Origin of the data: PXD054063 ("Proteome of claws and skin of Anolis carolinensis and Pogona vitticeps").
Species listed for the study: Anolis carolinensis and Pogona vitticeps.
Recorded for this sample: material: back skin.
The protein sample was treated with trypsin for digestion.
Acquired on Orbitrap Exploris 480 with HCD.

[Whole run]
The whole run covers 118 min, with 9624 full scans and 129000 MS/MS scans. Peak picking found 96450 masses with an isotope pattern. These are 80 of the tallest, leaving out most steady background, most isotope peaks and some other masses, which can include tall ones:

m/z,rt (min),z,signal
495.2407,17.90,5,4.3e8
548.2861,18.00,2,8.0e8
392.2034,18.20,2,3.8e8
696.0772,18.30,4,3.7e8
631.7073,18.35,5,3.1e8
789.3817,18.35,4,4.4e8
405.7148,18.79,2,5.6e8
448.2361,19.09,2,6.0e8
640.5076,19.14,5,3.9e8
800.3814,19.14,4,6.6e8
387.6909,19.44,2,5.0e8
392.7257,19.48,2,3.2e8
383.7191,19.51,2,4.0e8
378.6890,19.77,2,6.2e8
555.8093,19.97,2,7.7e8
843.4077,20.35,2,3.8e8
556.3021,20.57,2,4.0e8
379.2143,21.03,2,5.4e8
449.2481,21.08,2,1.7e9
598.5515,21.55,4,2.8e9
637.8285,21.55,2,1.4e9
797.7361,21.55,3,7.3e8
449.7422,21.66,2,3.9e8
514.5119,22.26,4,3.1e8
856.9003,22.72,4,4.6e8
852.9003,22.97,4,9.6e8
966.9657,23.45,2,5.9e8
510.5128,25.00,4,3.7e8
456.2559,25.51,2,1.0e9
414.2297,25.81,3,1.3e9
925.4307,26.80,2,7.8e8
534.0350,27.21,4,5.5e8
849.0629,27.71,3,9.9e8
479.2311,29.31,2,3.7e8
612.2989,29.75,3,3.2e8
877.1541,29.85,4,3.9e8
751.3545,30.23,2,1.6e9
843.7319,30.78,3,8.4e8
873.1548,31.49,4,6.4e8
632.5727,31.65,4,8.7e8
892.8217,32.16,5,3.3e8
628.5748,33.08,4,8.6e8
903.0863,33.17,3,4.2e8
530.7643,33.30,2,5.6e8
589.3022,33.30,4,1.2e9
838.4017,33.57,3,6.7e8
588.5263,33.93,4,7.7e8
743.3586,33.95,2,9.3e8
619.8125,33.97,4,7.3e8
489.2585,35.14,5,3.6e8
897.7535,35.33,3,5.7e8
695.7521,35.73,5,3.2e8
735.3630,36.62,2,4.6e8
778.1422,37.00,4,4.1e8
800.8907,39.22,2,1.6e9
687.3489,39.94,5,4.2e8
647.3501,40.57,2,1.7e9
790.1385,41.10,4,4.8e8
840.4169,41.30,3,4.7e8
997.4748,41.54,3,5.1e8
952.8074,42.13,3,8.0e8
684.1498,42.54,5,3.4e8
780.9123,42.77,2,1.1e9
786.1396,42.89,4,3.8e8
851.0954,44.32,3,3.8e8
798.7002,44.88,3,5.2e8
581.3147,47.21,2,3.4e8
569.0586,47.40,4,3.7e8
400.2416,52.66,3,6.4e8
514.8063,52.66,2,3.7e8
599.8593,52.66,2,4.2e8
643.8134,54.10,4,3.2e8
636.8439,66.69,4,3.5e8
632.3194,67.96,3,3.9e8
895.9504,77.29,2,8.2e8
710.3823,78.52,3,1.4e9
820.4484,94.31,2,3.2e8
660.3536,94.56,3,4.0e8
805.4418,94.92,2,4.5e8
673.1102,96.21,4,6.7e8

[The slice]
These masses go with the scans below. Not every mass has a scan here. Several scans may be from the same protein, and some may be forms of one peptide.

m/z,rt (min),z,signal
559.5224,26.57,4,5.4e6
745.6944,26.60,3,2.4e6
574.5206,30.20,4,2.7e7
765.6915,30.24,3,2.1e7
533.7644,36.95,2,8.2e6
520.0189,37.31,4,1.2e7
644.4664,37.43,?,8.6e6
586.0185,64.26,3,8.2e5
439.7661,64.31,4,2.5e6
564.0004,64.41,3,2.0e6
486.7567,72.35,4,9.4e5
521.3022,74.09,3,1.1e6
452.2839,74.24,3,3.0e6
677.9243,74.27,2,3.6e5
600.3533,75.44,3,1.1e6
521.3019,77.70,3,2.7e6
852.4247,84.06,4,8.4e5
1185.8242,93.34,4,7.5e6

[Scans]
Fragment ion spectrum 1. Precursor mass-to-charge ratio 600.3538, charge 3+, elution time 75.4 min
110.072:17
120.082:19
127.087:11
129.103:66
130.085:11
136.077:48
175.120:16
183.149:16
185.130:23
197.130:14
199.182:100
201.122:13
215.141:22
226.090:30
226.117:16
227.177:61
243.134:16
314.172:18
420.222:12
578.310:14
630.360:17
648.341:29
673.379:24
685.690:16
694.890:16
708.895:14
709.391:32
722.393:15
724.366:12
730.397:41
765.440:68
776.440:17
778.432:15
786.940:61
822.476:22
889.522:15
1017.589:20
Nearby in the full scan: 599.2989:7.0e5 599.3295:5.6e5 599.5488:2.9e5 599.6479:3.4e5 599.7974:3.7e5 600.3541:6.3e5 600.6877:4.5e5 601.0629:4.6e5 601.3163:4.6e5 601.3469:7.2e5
Suggested sequence: ILLAELEQLKGK(carb)GTSR
Probability: 85%
Next best: something else, 15%
From: Vimentin (VIM, A0A6J0UNM8)
Peak labels: {"175.120": "y1", "185.130": "int. LA", "199.182": "a2", "215.141": "int. EL-CO", "227.177": "b2", "243.134": "int. EL", "314.172": "int. LAE", "420.222": "y4", "630.360": "y11(2+)", "648.341": "y6", "694.890": "y12(2+)", "730.397": "y13(2+)", "776.440": "y7", "778.432": "y14-NH3(2+)", "786.940": "y14(2+)", "889.522": "y8", "1017.589": "y9"}

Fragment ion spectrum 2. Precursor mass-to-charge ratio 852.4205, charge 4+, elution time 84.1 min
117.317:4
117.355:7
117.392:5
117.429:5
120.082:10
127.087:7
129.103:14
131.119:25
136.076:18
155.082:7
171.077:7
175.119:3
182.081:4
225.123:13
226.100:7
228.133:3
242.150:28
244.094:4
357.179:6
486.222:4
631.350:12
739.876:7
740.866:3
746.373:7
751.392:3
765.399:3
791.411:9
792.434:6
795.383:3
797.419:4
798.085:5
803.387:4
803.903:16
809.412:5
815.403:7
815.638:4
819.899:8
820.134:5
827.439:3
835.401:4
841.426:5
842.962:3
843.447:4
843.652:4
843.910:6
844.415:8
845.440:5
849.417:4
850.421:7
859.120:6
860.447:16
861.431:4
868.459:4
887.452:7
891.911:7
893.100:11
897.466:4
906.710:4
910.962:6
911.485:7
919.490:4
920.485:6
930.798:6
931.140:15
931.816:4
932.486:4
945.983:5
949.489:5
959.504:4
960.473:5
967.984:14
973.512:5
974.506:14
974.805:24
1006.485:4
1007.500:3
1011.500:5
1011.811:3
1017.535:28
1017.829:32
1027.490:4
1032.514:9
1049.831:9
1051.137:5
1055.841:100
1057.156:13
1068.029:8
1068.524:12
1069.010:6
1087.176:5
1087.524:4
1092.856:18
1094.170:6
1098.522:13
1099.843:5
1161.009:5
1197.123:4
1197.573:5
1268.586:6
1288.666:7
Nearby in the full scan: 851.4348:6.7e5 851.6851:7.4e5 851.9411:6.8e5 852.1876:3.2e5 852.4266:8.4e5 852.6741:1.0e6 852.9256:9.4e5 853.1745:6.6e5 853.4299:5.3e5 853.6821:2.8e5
Suggested sequence: LQDEMLQREEAENTLQSFRQDVDNASLAR
Probability: 99%
From: Vimentin (VIM, A0A6J0UNM8)
Peak labels: {"120.082": "F immonium", "175.119": "y1", "225.123": "b2-NH3", "242.150": "b2", "357.179": "b3", "486.222": "b4", "631.350": "y6", "739.876": "y13(2+)", "746.373": "y7", "795.383": "y14-NH3(2+)", "803.903": "y14(2+)", "827.439": "y8-H2O", "845.440": "y8", "850.421": "y22(3+)", "860.447": "y15(2+)", "891.911": "b15-H2O(2+)", "893.100": "y23(3+)", "910.962": "y16(2+)", "930.798": "y24(3+)", "931.140": "y24(3+)+i", "960.473": "y9", "967.984": "y17(2+)", "1032.514": "y18(2+)", "1055.841": "y27(3+)", "1068.029": "y19(2+)", "1068.524": "y19(2+)+i", "1098.522": "y28(3+)"}

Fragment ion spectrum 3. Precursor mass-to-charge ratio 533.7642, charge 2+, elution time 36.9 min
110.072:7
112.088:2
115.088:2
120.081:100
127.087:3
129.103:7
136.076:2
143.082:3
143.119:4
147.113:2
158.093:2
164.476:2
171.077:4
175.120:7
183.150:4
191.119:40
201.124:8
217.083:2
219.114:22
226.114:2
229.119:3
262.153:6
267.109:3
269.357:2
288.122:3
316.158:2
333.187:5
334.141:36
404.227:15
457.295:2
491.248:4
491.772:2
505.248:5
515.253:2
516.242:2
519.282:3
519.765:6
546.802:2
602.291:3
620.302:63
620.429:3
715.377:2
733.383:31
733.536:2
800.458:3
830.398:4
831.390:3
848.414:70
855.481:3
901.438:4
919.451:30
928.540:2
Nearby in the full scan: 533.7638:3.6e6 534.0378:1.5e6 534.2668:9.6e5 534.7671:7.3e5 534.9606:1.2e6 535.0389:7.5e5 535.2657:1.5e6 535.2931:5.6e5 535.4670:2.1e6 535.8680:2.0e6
Suggested sequence: FADLSEAASR
Probability: 99%
From: Vimentin (VIM, A0A6J0UNM8)
Peak labels: {"112.088": "R-NH3 immonium", "115.088": "int. AA-CO", "120.081": "F immonium", "143.082": "int. AA", "158.093": "y1-NH3", "175.120": "y1", "191.119": "a2", "201.124": "int. LS", "217.083": "int. SE", "219.114": "b2", "229.119": "int. DL", "262.153": "y2", "288.122": "int. SEA", "333.187": "y3", "334.141": "b3", "404.227": "y4", "516.242": "b5-H2O", "602.291": "y6-H2O", "620.302": "y6", "715.377": "y7-H2O", "733.383": "y7", "830.398": "y8-H2O", "831.390": "y8-NH3", "848.414": "y8", "901.438": "y9-H2O", "919.451": "y9"}

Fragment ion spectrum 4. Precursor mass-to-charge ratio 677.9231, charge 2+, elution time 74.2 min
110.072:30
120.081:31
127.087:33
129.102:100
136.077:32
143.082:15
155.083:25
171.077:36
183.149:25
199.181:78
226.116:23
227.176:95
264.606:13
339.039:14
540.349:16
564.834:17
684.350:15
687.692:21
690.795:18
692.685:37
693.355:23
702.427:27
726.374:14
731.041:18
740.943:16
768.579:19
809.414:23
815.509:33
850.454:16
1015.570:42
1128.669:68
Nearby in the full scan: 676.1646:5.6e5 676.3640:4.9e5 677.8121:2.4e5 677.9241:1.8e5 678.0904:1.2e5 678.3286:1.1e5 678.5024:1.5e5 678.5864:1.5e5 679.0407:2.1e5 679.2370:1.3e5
Suggested sequence: ILLAELEQLKGK
Probability: 90%
From: Vimentin (VIM, A0A6J0UNM8)
Peak labels: {"129.102": "y1-H2O", "199.181": "a2", "227.176": "b2", "540.349": "b5", "564.834": "y10(2+)", "702.427": "y6", "815.509": "y7", "1015.570": "y9", "1128.669": "y10"}

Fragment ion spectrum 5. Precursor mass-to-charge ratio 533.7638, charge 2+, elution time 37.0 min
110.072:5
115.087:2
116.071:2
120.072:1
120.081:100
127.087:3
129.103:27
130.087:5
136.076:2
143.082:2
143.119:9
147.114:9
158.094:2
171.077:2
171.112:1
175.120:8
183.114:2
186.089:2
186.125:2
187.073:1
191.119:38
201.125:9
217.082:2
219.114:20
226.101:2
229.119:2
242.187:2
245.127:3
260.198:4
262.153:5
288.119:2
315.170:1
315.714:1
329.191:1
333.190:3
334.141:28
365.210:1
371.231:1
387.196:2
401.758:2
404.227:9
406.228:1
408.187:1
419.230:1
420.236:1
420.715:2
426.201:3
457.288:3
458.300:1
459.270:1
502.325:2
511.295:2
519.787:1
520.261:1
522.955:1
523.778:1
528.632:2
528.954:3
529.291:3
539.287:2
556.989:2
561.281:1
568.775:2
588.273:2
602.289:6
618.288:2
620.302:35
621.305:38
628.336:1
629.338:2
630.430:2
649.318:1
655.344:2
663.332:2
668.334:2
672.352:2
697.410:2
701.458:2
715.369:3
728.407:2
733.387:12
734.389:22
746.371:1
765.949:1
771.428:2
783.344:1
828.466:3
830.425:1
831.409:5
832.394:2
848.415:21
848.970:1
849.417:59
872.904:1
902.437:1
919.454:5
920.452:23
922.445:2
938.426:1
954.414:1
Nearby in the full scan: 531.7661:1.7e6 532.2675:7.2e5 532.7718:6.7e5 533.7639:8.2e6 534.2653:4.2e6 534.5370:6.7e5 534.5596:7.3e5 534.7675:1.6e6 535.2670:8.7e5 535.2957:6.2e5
Same precursor as scan 3 and at about the same time. Recurring here: that scan's y1, y2, y3, y4, y6, y7, y8 and y9.
Suggested sequence: FADLSEAASR
Probability: 99%
From: Vimentin (VIM, A0A6J0UNM8)
Peak labels: {"115.087": "int. AA-CO", "120.081": "F immonium", "143.082": "int. AA", "158.094": "y1-NH3", "175.120": "y1", "183.114": "int. LS-H2O", "187.073": "int. AD", "191.119": "a2", "201.125": "int. LS", "217.082": "int. SE", "219.114": "b2", "229.119": "int. DL", "245.127": "y2-NH3", "262.153": "y2", "288.119": "int. SEA", "333.190": "y3", "334.141": "b3", "404.227": "y4", "602.289": "y6-H2O", "620.302": "y6", "733.387": "y7", "848.415": "y8", "919.454": "y9"}

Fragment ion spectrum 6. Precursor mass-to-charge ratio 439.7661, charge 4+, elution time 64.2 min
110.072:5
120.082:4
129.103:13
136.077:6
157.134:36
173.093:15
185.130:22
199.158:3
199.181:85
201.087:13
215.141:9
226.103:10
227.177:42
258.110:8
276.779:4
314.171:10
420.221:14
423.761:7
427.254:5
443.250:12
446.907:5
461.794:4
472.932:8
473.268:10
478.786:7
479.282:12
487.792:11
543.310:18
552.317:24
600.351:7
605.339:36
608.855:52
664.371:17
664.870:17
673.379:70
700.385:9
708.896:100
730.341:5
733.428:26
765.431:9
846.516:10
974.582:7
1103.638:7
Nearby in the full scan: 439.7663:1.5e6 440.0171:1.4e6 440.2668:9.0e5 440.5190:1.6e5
Relative to scan 1, the neutral mass is about 43.00 Da lighter. Shared peaks include that scan's b2 and y4. Shifted by that mass, divided by the ion's charge: that scan's y6 to 605.339, y7 to 733.428, y8 to 846.516, y9 to 974.582, y11(2+) to 608.855.
Suggested sequence: ILLAELEQLKGKGTSR
Probability: 99%
From: Vimentin (VIM, A0A6J0UNM8)
Peak labels: {"157.134": "int. LA-CO", "173.093": "int. AE-CO", "185.130": "int. LA", "199.181": "a2", "201.087": "int. AE", "227.177": "b2", "258.110": "int. EQ", "314.171": "int. LAE", "420.221": "y4", "423.761": "y8(2+)", "427.254": "int. LLAE", "472.932": "y13(3+)", "473.268": "y13(3+)+i", "478.786": "y9-H2O(2+)", "479.282": "y9-NH3(2+)", "487.792": "y9(2+)", "543.310": "y10-H2O(2+)", "552.317": "y10(2+)", "600.351": "y11-NH3(2+)", "605.339": "y6", "608.855": "y11(2+)", "664.371": "y12-H2O(2+)", "664.870": "y12-NH3(2+)", "673.379": "y12(2+)", "700.385": "y13-NH3(2+)", "708.896": "y13(2+)", "733.428": "y7", "765.431": "y14(2+)", "846.516": "y8", "974.582": "y9", "1103.638": "y10"}

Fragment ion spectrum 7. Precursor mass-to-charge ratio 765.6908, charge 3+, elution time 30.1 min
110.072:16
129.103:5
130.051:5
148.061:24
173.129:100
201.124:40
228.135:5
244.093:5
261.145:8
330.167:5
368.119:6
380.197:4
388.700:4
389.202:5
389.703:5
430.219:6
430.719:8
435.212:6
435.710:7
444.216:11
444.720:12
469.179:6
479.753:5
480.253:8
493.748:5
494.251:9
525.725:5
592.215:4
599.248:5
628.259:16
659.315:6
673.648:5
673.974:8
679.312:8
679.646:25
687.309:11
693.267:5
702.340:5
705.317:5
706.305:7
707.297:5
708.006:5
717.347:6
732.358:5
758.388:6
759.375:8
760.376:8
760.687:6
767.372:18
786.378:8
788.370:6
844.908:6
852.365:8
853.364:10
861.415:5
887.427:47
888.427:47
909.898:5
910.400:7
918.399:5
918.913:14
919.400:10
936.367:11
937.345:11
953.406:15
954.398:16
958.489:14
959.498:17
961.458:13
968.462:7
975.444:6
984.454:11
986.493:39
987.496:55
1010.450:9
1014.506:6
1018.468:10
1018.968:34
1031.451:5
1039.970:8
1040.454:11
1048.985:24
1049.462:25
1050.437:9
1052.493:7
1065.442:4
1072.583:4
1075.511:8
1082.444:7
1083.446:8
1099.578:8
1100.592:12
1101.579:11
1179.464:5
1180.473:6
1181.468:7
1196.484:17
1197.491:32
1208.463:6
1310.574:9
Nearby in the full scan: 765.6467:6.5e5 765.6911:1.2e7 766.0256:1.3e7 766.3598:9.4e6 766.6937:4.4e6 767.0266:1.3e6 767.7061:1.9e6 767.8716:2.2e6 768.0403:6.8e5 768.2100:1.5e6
Suggested sequence: TVETRDGQVINETSHHDDLE
Probability: 99%
From: Vimentin (VIM, A0A6J0UNM8)
Peak labels: {"110.072": "H immonium", "130.051": "y1-H2O", "148.061": "y1", "173.129": "a2", "201.124": "b2", "261.145": "y2", "330.167": "b3", "368.119": "int. HDD", "435.212": "b8-H2O(2+)", "444.216": "b8(2+)", "444.720": "b8(2+)+i", "493.748": "b9(2+)", "628.259": "y5", "702.340": "b6", "887.427": "b8", "888.427": "b8+i", "953.406": "y8", "986.493": "b9", "1082.444": "y9", "1083.446": "y9+i", "1099.578": "b10", "1179.464": "y10-NH3", "1180.473": "y10-NH3+i", "1181.468": "y10-NH3+2i", "1196.484": "y10"}

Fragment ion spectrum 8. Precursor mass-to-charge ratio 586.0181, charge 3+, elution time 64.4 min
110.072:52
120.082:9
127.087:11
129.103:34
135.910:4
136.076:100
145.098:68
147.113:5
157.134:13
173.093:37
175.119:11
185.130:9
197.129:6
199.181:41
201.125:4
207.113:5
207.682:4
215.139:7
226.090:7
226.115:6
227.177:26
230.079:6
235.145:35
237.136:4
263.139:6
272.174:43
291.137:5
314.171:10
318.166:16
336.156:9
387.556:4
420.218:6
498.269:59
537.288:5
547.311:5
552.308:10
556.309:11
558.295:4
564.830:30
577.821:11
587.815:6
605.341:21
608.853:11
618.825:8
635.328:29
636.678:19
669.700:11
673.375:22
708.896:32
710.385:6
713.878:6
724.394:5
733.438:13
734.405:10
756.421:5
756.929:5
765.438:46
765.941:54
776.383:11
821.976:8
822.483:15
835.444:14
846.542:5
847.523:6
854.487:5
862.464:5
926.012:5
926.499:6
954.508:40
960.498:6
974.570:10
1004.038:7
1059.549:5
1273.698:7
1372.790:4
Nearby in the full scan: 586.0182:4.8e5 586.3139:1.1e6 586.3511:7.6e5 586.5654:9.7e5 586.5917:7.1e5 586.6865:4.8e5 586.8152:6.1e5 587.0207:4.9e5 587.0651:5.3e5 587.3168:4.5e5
Same neutral mass as scan 6, in a different charge state and at about the same time. Recurring here: that scan's y6, y7, y9, y10(2+), y11(2+), y12(2+), y13(2+) and y14(2+).
Suggested sequence: ILLAELEQLKGKGTSR
Probability: 99%
From: Vimentin (VIM, A0A6J0UNM8)
Peak labels: {"175.119": "y1", "199.181": "a2", "227.177": "b2", "314.171": "int. LAE", "420.218": "y4", "552.308": "y10(2+)", "605.341": "y6", "608.853": "y11(2+)", "673.375": "y12(2+)", "708.896": "y13(2+)", "733.438": "y7", "756.421": "y14-H2O(2+)", "756.929": "y14-NH3(2+)", "765.438": "y14(2+)", "765.941": "y14(2+)+i", "821.976": "y15(2+)", "822.483": "y15(2+)+i", "974.570": "y9"}
Looks chimeric with: TAYVGENVRFGVTITVHPEPR, 4+, precursor 586.31. Ions: b2 173.093, y2 272.174, b3 336.156, y4 498.269, y5 635.328, y7 835.444

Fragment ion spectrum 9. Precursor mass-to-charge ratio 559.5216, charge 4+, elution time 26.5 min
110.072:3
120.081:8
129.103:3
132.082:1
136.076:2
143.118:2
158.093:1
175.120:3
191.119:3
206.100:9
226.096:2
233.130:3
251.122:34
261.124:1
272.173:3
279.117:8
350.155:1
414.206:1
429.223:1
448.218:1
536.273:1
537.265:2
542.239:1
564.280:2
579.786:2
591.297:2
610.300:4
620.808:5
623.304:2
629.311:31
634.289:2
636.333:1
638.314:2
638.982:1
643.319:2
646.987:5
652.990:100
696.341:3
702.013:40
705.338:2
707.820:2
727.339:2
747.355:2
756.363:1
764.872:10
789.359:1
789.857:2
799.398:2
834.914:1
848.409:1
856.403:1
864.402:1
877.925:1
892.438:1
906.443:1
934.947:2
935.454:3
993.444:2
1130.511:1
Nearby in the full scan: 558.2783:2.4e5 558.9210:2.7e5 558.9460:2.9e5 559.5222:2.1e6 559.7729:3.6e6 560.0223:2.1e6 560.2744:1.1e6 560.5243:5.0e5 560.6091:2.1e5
Suggested sequence: MFAGGSRPSTGGSSRYVTSSSR
Probability: 90%
From: Vimentin (VIM, A0A6J0UNM8)
Peak labels: {"120.081": "F immonium", "136.076": "Y immonium", "158.093": "y1-NH3", "175.120": "y1", "251.122": "a2", "279.117": "b2", "350.155": "b3", "537.265": "y5", "591.297": "y17(3+)", "610.300": "y18(3+)", "629.311": "y19(3+)", "636.333": "y6", "652.990": "y20(3+)", "702.013": "y21(3+)", "756.363": "y15-NH3(2+)", "764.872": "y15(2+)", "799.398": "y7", "877.925": "y17-NH3(2+)", "906.443": "y18-NH3(2+)", "934.947": "b19-H2O(2+)", "935.454": "b19-H2O(2+)+i"}

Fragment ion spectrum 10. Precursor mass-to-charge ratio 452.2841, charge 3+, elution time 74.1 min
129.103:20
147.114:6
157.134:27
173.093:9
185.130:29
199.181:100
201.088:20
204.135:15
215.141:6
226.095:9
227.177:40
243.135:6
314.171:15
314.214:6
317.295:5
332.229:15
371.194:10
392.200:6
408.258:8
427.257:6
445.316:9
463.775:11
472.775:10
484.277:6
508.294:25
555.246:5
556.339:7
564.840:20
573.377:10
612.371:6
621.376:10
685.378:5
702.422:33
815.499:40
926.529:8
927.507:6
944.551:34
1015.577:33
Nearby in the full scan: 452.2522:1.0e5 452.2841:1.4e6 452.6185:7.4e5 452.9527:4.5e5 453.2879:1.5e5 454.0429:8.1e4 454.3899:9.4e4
The same neutral mass as scan 4, in a different charge state and at about the same time. Recurring here: that scan's b2, y6, y7, y9 and y10(2+).
Suggested sequence: ILLAELEQLKGK
Probability: 99%
From: Vimentin (VIM, A0A6J0UNM8)
Peak labels: {"129.103": "y1-H2O", "147.114": "y1", "157.134": "int. LA-CO", "173.093": "int. AE-CO", "185.130": "int. LA", "199.181": "a2", "201.088": "int. AE", "204.135": "y2", "215.141": "int. EL-CO", "227.177": "b2", "243.135": "int. EL", "314.171": "int. LAE", "332.229": "y3", "371.194": "int. LEQ", "408.258": "y7(2+)", "427.257": "int. LLAE", "445.316": "y4", "463.775": "y8-H2O(2+)", "472.775": "y8(2+)", "484.277": "int. LEQL", "508.294": "y9(2+)", "556.339": "y5-NH3", "564.840": "y10(2+)", "573.377": "y5", "612.371": "y11-H2O(2+)", "621.376": "y11(2+)", "685.378": "y6-NH3", "702.422": "y6", "815.499": "y7", "926.529": "y8-H2O", "927.507": "y8-NH3", "944.551": "y8", "1015.577": "y9"}

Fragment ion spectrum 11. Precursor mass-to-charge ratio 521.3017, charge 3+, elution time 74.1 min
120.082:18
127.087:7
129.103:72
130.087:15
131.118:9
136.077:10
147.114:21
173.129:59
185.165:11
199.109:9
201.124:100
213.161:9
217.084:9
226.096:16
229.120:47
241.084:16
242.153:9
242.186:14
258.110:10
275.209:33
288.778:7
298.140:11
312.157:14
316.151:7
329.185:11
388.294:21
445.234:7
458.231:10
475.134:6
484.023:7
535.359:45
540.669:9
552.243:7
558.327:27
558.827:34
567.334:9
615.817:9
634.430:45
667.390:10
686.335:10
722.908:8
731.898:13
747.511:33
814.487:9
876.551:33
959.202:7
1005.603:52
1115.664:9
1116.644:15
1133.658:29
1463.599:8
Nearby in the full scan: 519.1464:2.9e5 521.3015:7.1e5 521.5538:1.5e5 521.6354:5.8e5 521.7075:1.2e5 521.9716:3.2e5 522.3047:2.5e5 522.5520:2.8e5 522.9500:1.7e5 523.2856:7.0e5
Suggested sequence: VESLQEEIVFLKK
Probability: 99%
From: Vimentin (VIM, A0A6J0UNM8)
Peak labels: {"120.082": "F immonium", "129.103": "y1-H2O", "130.087": "y1-NH3", "147.114": "y1", "185.165": "int. IV-CO", "201.124": "a2", "213.161": "int. IV", "217.084": "int. ES", "229.120": "b2", "242.186": "int. LK", "258.110": "int. QE", "275.209": "y2", "298.140": "b3-H2O", "316.151": "b3", "329.185": "int. SLQ", "388.294": "y3", "535.359": "y4", "558.327": "y9-H2O(2+)", "558.827": "y9-NH3(2+)", "567.334": "y9(2+)", "634.430": "y5", "667.390": "y11(2+)", "686.335": "b6", "722.908": "y12-H2O(2+)", "731.898": "y12(2+)", "747.511": "y6", "876.551": "y7", "1005.603": "y8", "1115.664": "y9-H2O", "1116.644": "y9-NH3", "1133.658": "y9"}

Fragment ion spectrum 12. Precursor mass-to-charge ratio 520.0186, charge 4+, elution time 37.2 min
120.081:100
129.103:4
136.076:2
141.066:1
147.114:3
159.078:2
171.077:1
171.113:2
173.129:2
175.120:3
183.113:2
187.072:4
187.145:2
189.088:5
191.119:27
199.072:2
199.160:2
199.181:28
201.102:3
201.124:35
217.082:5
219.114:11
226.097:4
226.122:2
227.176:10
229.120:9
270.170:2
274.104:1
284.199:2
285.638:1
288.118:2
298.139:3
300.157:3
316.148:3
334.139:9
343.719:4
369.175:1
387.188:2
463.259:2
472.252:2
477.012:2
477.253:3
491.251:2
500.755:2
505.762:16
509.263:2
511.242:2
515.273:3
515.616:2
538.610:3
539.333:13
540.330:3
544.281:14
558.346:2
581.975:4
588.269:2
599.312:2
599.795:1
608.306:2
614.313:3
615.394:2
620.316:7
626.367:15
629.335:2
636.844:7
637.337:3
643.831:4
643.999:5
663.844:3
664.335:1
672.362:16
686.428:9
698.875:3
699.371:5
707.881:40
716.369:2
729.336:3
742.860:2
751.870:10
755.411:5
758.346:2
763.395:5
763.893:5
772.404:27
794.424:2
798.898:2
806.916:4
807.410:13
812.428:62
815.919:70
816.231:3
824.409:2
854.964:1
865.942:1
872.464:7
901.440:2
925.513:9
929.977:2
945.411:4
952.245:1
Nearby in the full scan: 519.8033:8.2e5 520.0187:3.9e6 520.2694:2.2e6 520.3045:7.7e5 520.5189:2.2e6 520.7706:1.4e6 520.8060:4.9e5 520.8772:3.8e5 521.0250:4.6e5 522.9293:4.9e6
Suggested sequence: FADLSEAASRNNDALRQAK
Probability: 99%
From: Vimentin (VIM, A0A6J0UNM8)
Peak labels: {"120.081": "F immonium", "129.103": "y1-H2O", "141.066": "int. AS-H2O", "147.114": "y1", "159.078": "int. AS", "187.072": "int. AD", "189.088": "int. SE-CO", "191.119": "a2", "199.072": "int. SE-H2O", "201.102": "b2-H2O", "201.124": "y2-NH3", "217.082": "int. SE", "219.114": "b2", "229.120": "int. DL", "288.118": "int. SEA", "300.157": "int. ADL", "334.139": "b3", "343.719": "y6(2+)", "387.188": "int. ADLS", "472.252": "y13(3+)", "515.273": "y9(2+)", "544.281": "y15(3+)", "581.975": "y16(3+)", "615.394": "y5", "620.316": "y17(3+)", "636.844": "y11(2+)", "643.999": "y18(3+)", "663.844": "y12-NH3(2+)", "672.362": "y12(2+)", "686.428": "y6", "698.875": "y13-H2O(2+)", "699.371": "y13-NH3(2+)", "707.881": "y13(2+)", "763.395": "y14-H2O(2+)", "763.893": "y14-NH3(2+)", "772.404": "y14(2+)", "806.916": "y15-H2O(2+)", "807.410": "y15-NH3(2+)", "815.919": "y15(2+)", "872.464": "y16(2+)", "929.977": "y17(2+)"}

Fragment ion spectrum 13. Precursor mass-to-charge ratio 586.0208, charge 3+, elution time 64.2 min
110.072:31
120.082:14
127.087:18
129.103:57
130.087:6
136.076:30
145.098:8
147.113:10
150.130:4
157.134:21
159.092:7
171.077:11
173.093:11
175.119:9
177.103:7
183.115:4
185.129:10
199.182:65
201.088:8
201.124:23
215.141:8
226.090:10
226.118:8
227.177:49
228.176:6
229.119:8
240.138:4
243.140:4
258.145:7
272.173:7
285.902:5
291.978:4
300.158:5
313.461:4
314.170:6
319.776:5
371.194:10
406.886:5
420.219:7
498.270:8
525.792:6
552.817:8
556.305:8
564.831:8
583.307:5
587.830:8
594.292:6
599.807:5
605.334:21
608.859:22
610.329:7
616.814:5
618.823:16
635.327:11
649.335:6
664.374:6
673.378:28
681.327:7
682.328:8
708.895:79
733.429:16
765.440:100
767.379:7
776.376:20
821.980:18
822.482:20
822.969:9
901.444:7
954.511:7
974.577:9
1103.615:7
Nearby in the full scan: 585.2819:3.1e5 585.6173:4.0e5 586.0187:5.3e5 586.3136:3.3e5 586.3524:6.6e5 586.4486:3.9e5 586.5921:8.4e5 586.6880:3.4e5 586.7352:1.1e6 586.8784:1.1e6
The same neutral mass as scan 6, in a different charge state and at about the same time. The peaks in common include scan 6's y6, y7, y9, y10, y11(2+), y12(2+), y13(2+) and y14(2+).
Suggested sequence: ILLAELEQLKGKGTSR
Probability: 99%
From: Vimentin (VIM, A0A6J0UNM8)
Peak labels: {"157.134": "int. LA-CO", "173.093": "int. AE-CO", "175.119": "y1", "185.129": "int. LA", "199.182": "a2", "201.088": "int. AE", "227.177": "b2", "314.170": "int. LAE", "371.194": "int. LEQ", "420.219": "y4", "605.334": "y6", "608.859": "y11(2+)", "664.374": "y12-H2O(2+)", "673.378": "y12(2+)", "708.895": "y13(2+)", "733.429": "y7", "765.440": "y14(2+)", "821.980": "y15(2+)", "822.482": "y15(2+)+i", "974.577": "y9", "1103.615": "y10"}

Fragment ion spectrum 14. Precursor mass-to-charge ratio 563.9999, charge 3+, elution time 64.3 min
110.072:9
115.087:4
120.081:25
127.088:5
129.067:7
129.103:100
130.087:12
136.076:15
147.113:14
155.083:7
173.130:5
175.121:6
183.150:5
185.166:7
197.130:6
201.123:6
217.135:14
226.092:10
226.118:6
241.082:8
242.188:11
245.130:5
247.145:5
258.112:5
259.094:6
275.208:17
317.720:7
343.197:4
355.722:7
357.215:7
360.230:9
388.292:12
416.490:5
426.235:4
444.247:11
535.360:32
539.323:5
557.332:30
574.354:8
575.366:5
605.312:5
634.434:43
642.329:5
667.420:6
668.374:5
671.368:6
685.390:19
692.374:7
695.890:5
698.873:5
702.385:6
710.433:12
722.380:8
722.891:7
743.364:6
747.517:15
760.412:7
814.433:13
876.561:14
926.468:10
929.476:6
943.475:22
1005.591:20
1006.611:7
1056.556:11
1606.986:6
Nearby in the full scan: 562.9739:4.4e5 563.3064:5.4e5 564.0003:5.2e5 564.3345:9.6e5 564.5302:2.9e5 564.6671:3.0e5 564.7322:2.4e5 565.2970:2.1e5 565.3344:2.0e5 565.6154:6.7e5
Relative to scan 11, this peptide measures about 128.09 Da heavier. The peaks in common include scan 11's y1, y2, y3, y4, y5, y6, y7 and y8. Shifted by that mass: that scan's b2 to 357.215 (b3 here), b3 to 444.247 (b4 here), b6 to 814.433 (b7 here).
Suggested sequence: KVESLQEEIVFLKK
Probability: 99%
From: Vimentin (VIM, A0A6J0UNM8)
Peak labels: {"120.081": "F immonium", "129.103": "y1-H2O", "130.087": "y1-NH3", "147.113": "y1", "173.130": "int. SL-CO", "201.123": "int. SL", "241.082": "int. EE-H2O", "242.188": "int. LK", "247.145": "int. VF", "258.112": "int. QE", "259.094": "int. EE", "275.208": "y2", "317.720": "y5(2+)", "343.197": "b6(2+)", "357.215": "b3", "360.230": "int. IVF", "388.292": "y3", "426.235": "b4-H2O", "444.247": "b4", "535.360": "y4", "539.323": "b5-H2O", "557.332": "b5", "634.434": "y5", "685.390": "b6", "747.517": "y6", "814.433": "b7", "876.561": "y7", "943.475": "b8", "1005.591": "y8", "1056.556": "b9"}

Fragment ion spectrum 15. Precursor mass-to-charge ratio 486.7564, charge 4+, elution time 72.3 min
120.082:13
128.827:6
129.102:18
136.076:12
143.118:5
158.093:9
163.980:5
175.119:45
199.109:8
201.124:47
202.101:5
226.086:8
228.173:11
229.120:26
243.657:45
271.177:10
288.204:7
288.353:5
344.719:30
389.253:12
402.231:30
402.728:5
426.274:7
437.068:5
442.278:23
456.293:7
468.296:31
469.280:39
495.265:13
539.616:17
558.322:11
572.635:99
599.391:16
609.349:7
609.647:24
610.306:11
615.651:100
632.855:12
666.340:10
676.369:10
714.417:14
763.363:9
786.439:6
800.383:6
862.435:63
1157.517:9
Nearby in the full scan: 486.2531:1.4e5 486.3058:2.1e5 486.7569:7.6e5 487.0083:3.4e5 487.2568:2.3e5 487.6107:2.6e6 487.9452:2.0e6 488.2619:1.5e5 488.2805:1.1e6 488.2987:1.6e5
Suggested sequence: VEVERDNLADDIMRLR
Probability: 99%
From: Vimentin (VIM, A0A6J0UNM8)
Peak labels: {"158.093": "y1-NH3", "175.119": "y1", "201.124": "a2", "229.120": "b2", "271.177": "y2-NH3", "288.204": "y2", "344.719": "y5(2+)", "402.231": "y6(2+)", "495.265": "y8(2+)", "539.616": "y13(3+)", "558.322": "y4-NH3", "572.635": "y14(3+)", "615.651": "y15(3+)", "666.340": "y11(2+)", "786.439": "y6-NH3"}

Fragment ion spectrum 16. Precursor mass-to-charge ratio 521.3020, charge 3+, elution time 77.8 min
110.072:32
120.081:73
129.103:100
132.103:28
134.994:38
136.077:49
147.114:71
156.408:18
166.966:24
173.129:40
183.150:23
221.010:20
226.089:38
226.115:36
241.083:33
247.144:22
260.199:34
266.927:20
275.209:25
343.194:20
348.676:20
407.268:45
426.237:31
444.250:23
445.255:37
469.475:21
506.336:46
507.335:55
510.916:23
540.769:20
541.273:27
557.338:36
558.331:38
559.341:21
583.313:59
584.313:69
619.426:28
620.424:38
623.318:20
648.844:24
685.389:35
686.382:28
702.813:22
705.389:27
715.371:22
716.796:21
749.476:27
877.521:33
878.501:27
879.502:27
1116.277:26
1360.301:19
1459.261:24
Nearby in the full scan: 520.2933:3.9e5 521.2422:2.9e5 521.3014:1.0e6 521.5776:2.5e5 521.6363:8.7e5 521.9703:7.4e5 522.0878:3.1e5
Against scan 14, the neutral mass is about 128.09 Da lighter. The peaks in common include scan 14's b4, b5, b6, b6(2+) and y1. Moved by the same mass: that scan's y3 to 260.199 (y2 here), y4 to 407.268 (y3 here), y5 to 506.336 (y4 here), y6 to 619.426 (y5 here).
Suggested sequence: KVESLQEEIVFLK
Probability: 99%
From: Vimentin (VIM, A0A6J0UNM8)
Peak labels: {"120.081": "F immonium", "129.103": "y1-H2O", "147.114": "y1", "260.199": "y2", "343.194": "b6(2+)", "407.268": "y3", "426.237": "b4-H2O", "444.250": "b4", "506.336": "y4", "557.338": "b5", "619.426": "y5", "685.389": "b6", "877.521": "y7"}

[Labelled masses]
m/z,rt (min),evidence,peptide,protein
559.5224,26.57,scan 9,MFAGGSRPSTGGSSRYVTSSSR,VIM
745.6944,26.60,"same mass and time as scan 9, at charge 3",MFAGGSRPSTGGSSRYVTSSSR,VIM
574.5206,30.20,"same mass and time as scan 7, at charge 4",TVETRDGQVINETSHHDDLE,VIM
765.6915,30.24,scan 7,TVETRDGQVINETSHHDDLE,VIM
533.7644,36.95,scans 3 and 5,FADLSEAASR,VIM
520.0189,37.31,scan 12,FADLSEAASRNNDALRQAK,VIM
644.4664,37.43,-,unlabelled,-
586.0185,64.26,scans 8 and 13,ILLAELEQLKGKGTSR,VIM
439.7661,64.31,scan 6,ILLAELEQLKGKGTSR,VIM
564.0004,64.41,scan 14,KVESLQEEIVFLKK,VIM
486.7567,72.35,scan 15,VEVERDNLADDIMRLR,VIM
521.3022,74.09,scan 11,VESLQEEIVFLKK,VIM
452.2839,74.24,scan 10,ILLAELEQLKGK,VIM
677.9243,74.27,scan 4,ILLAELEQLKGK,VIM
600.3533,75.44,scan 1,ILLAELEQLKGK(carb)GTSR,VIM
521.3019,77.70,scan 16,KVESLQEEIVFLK,VIM
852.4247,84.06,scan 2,LQDEMLQREEAENTLQSFRQDVDNASLAR,VIM
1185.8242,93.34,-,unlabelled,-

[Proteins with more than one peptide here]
- Scans 1, 2, 3, 4, 5, 6, 7, 8, 9, 10, 11, 12, 13, 14, 15 and 16: 11 peptides of Vimentin (VIM, A0A6J0UNM8). These scans cover residues 14-35, 129-144, 170-185, 188-216, 222-235, 294-312 and 444-463 of its 463 residues.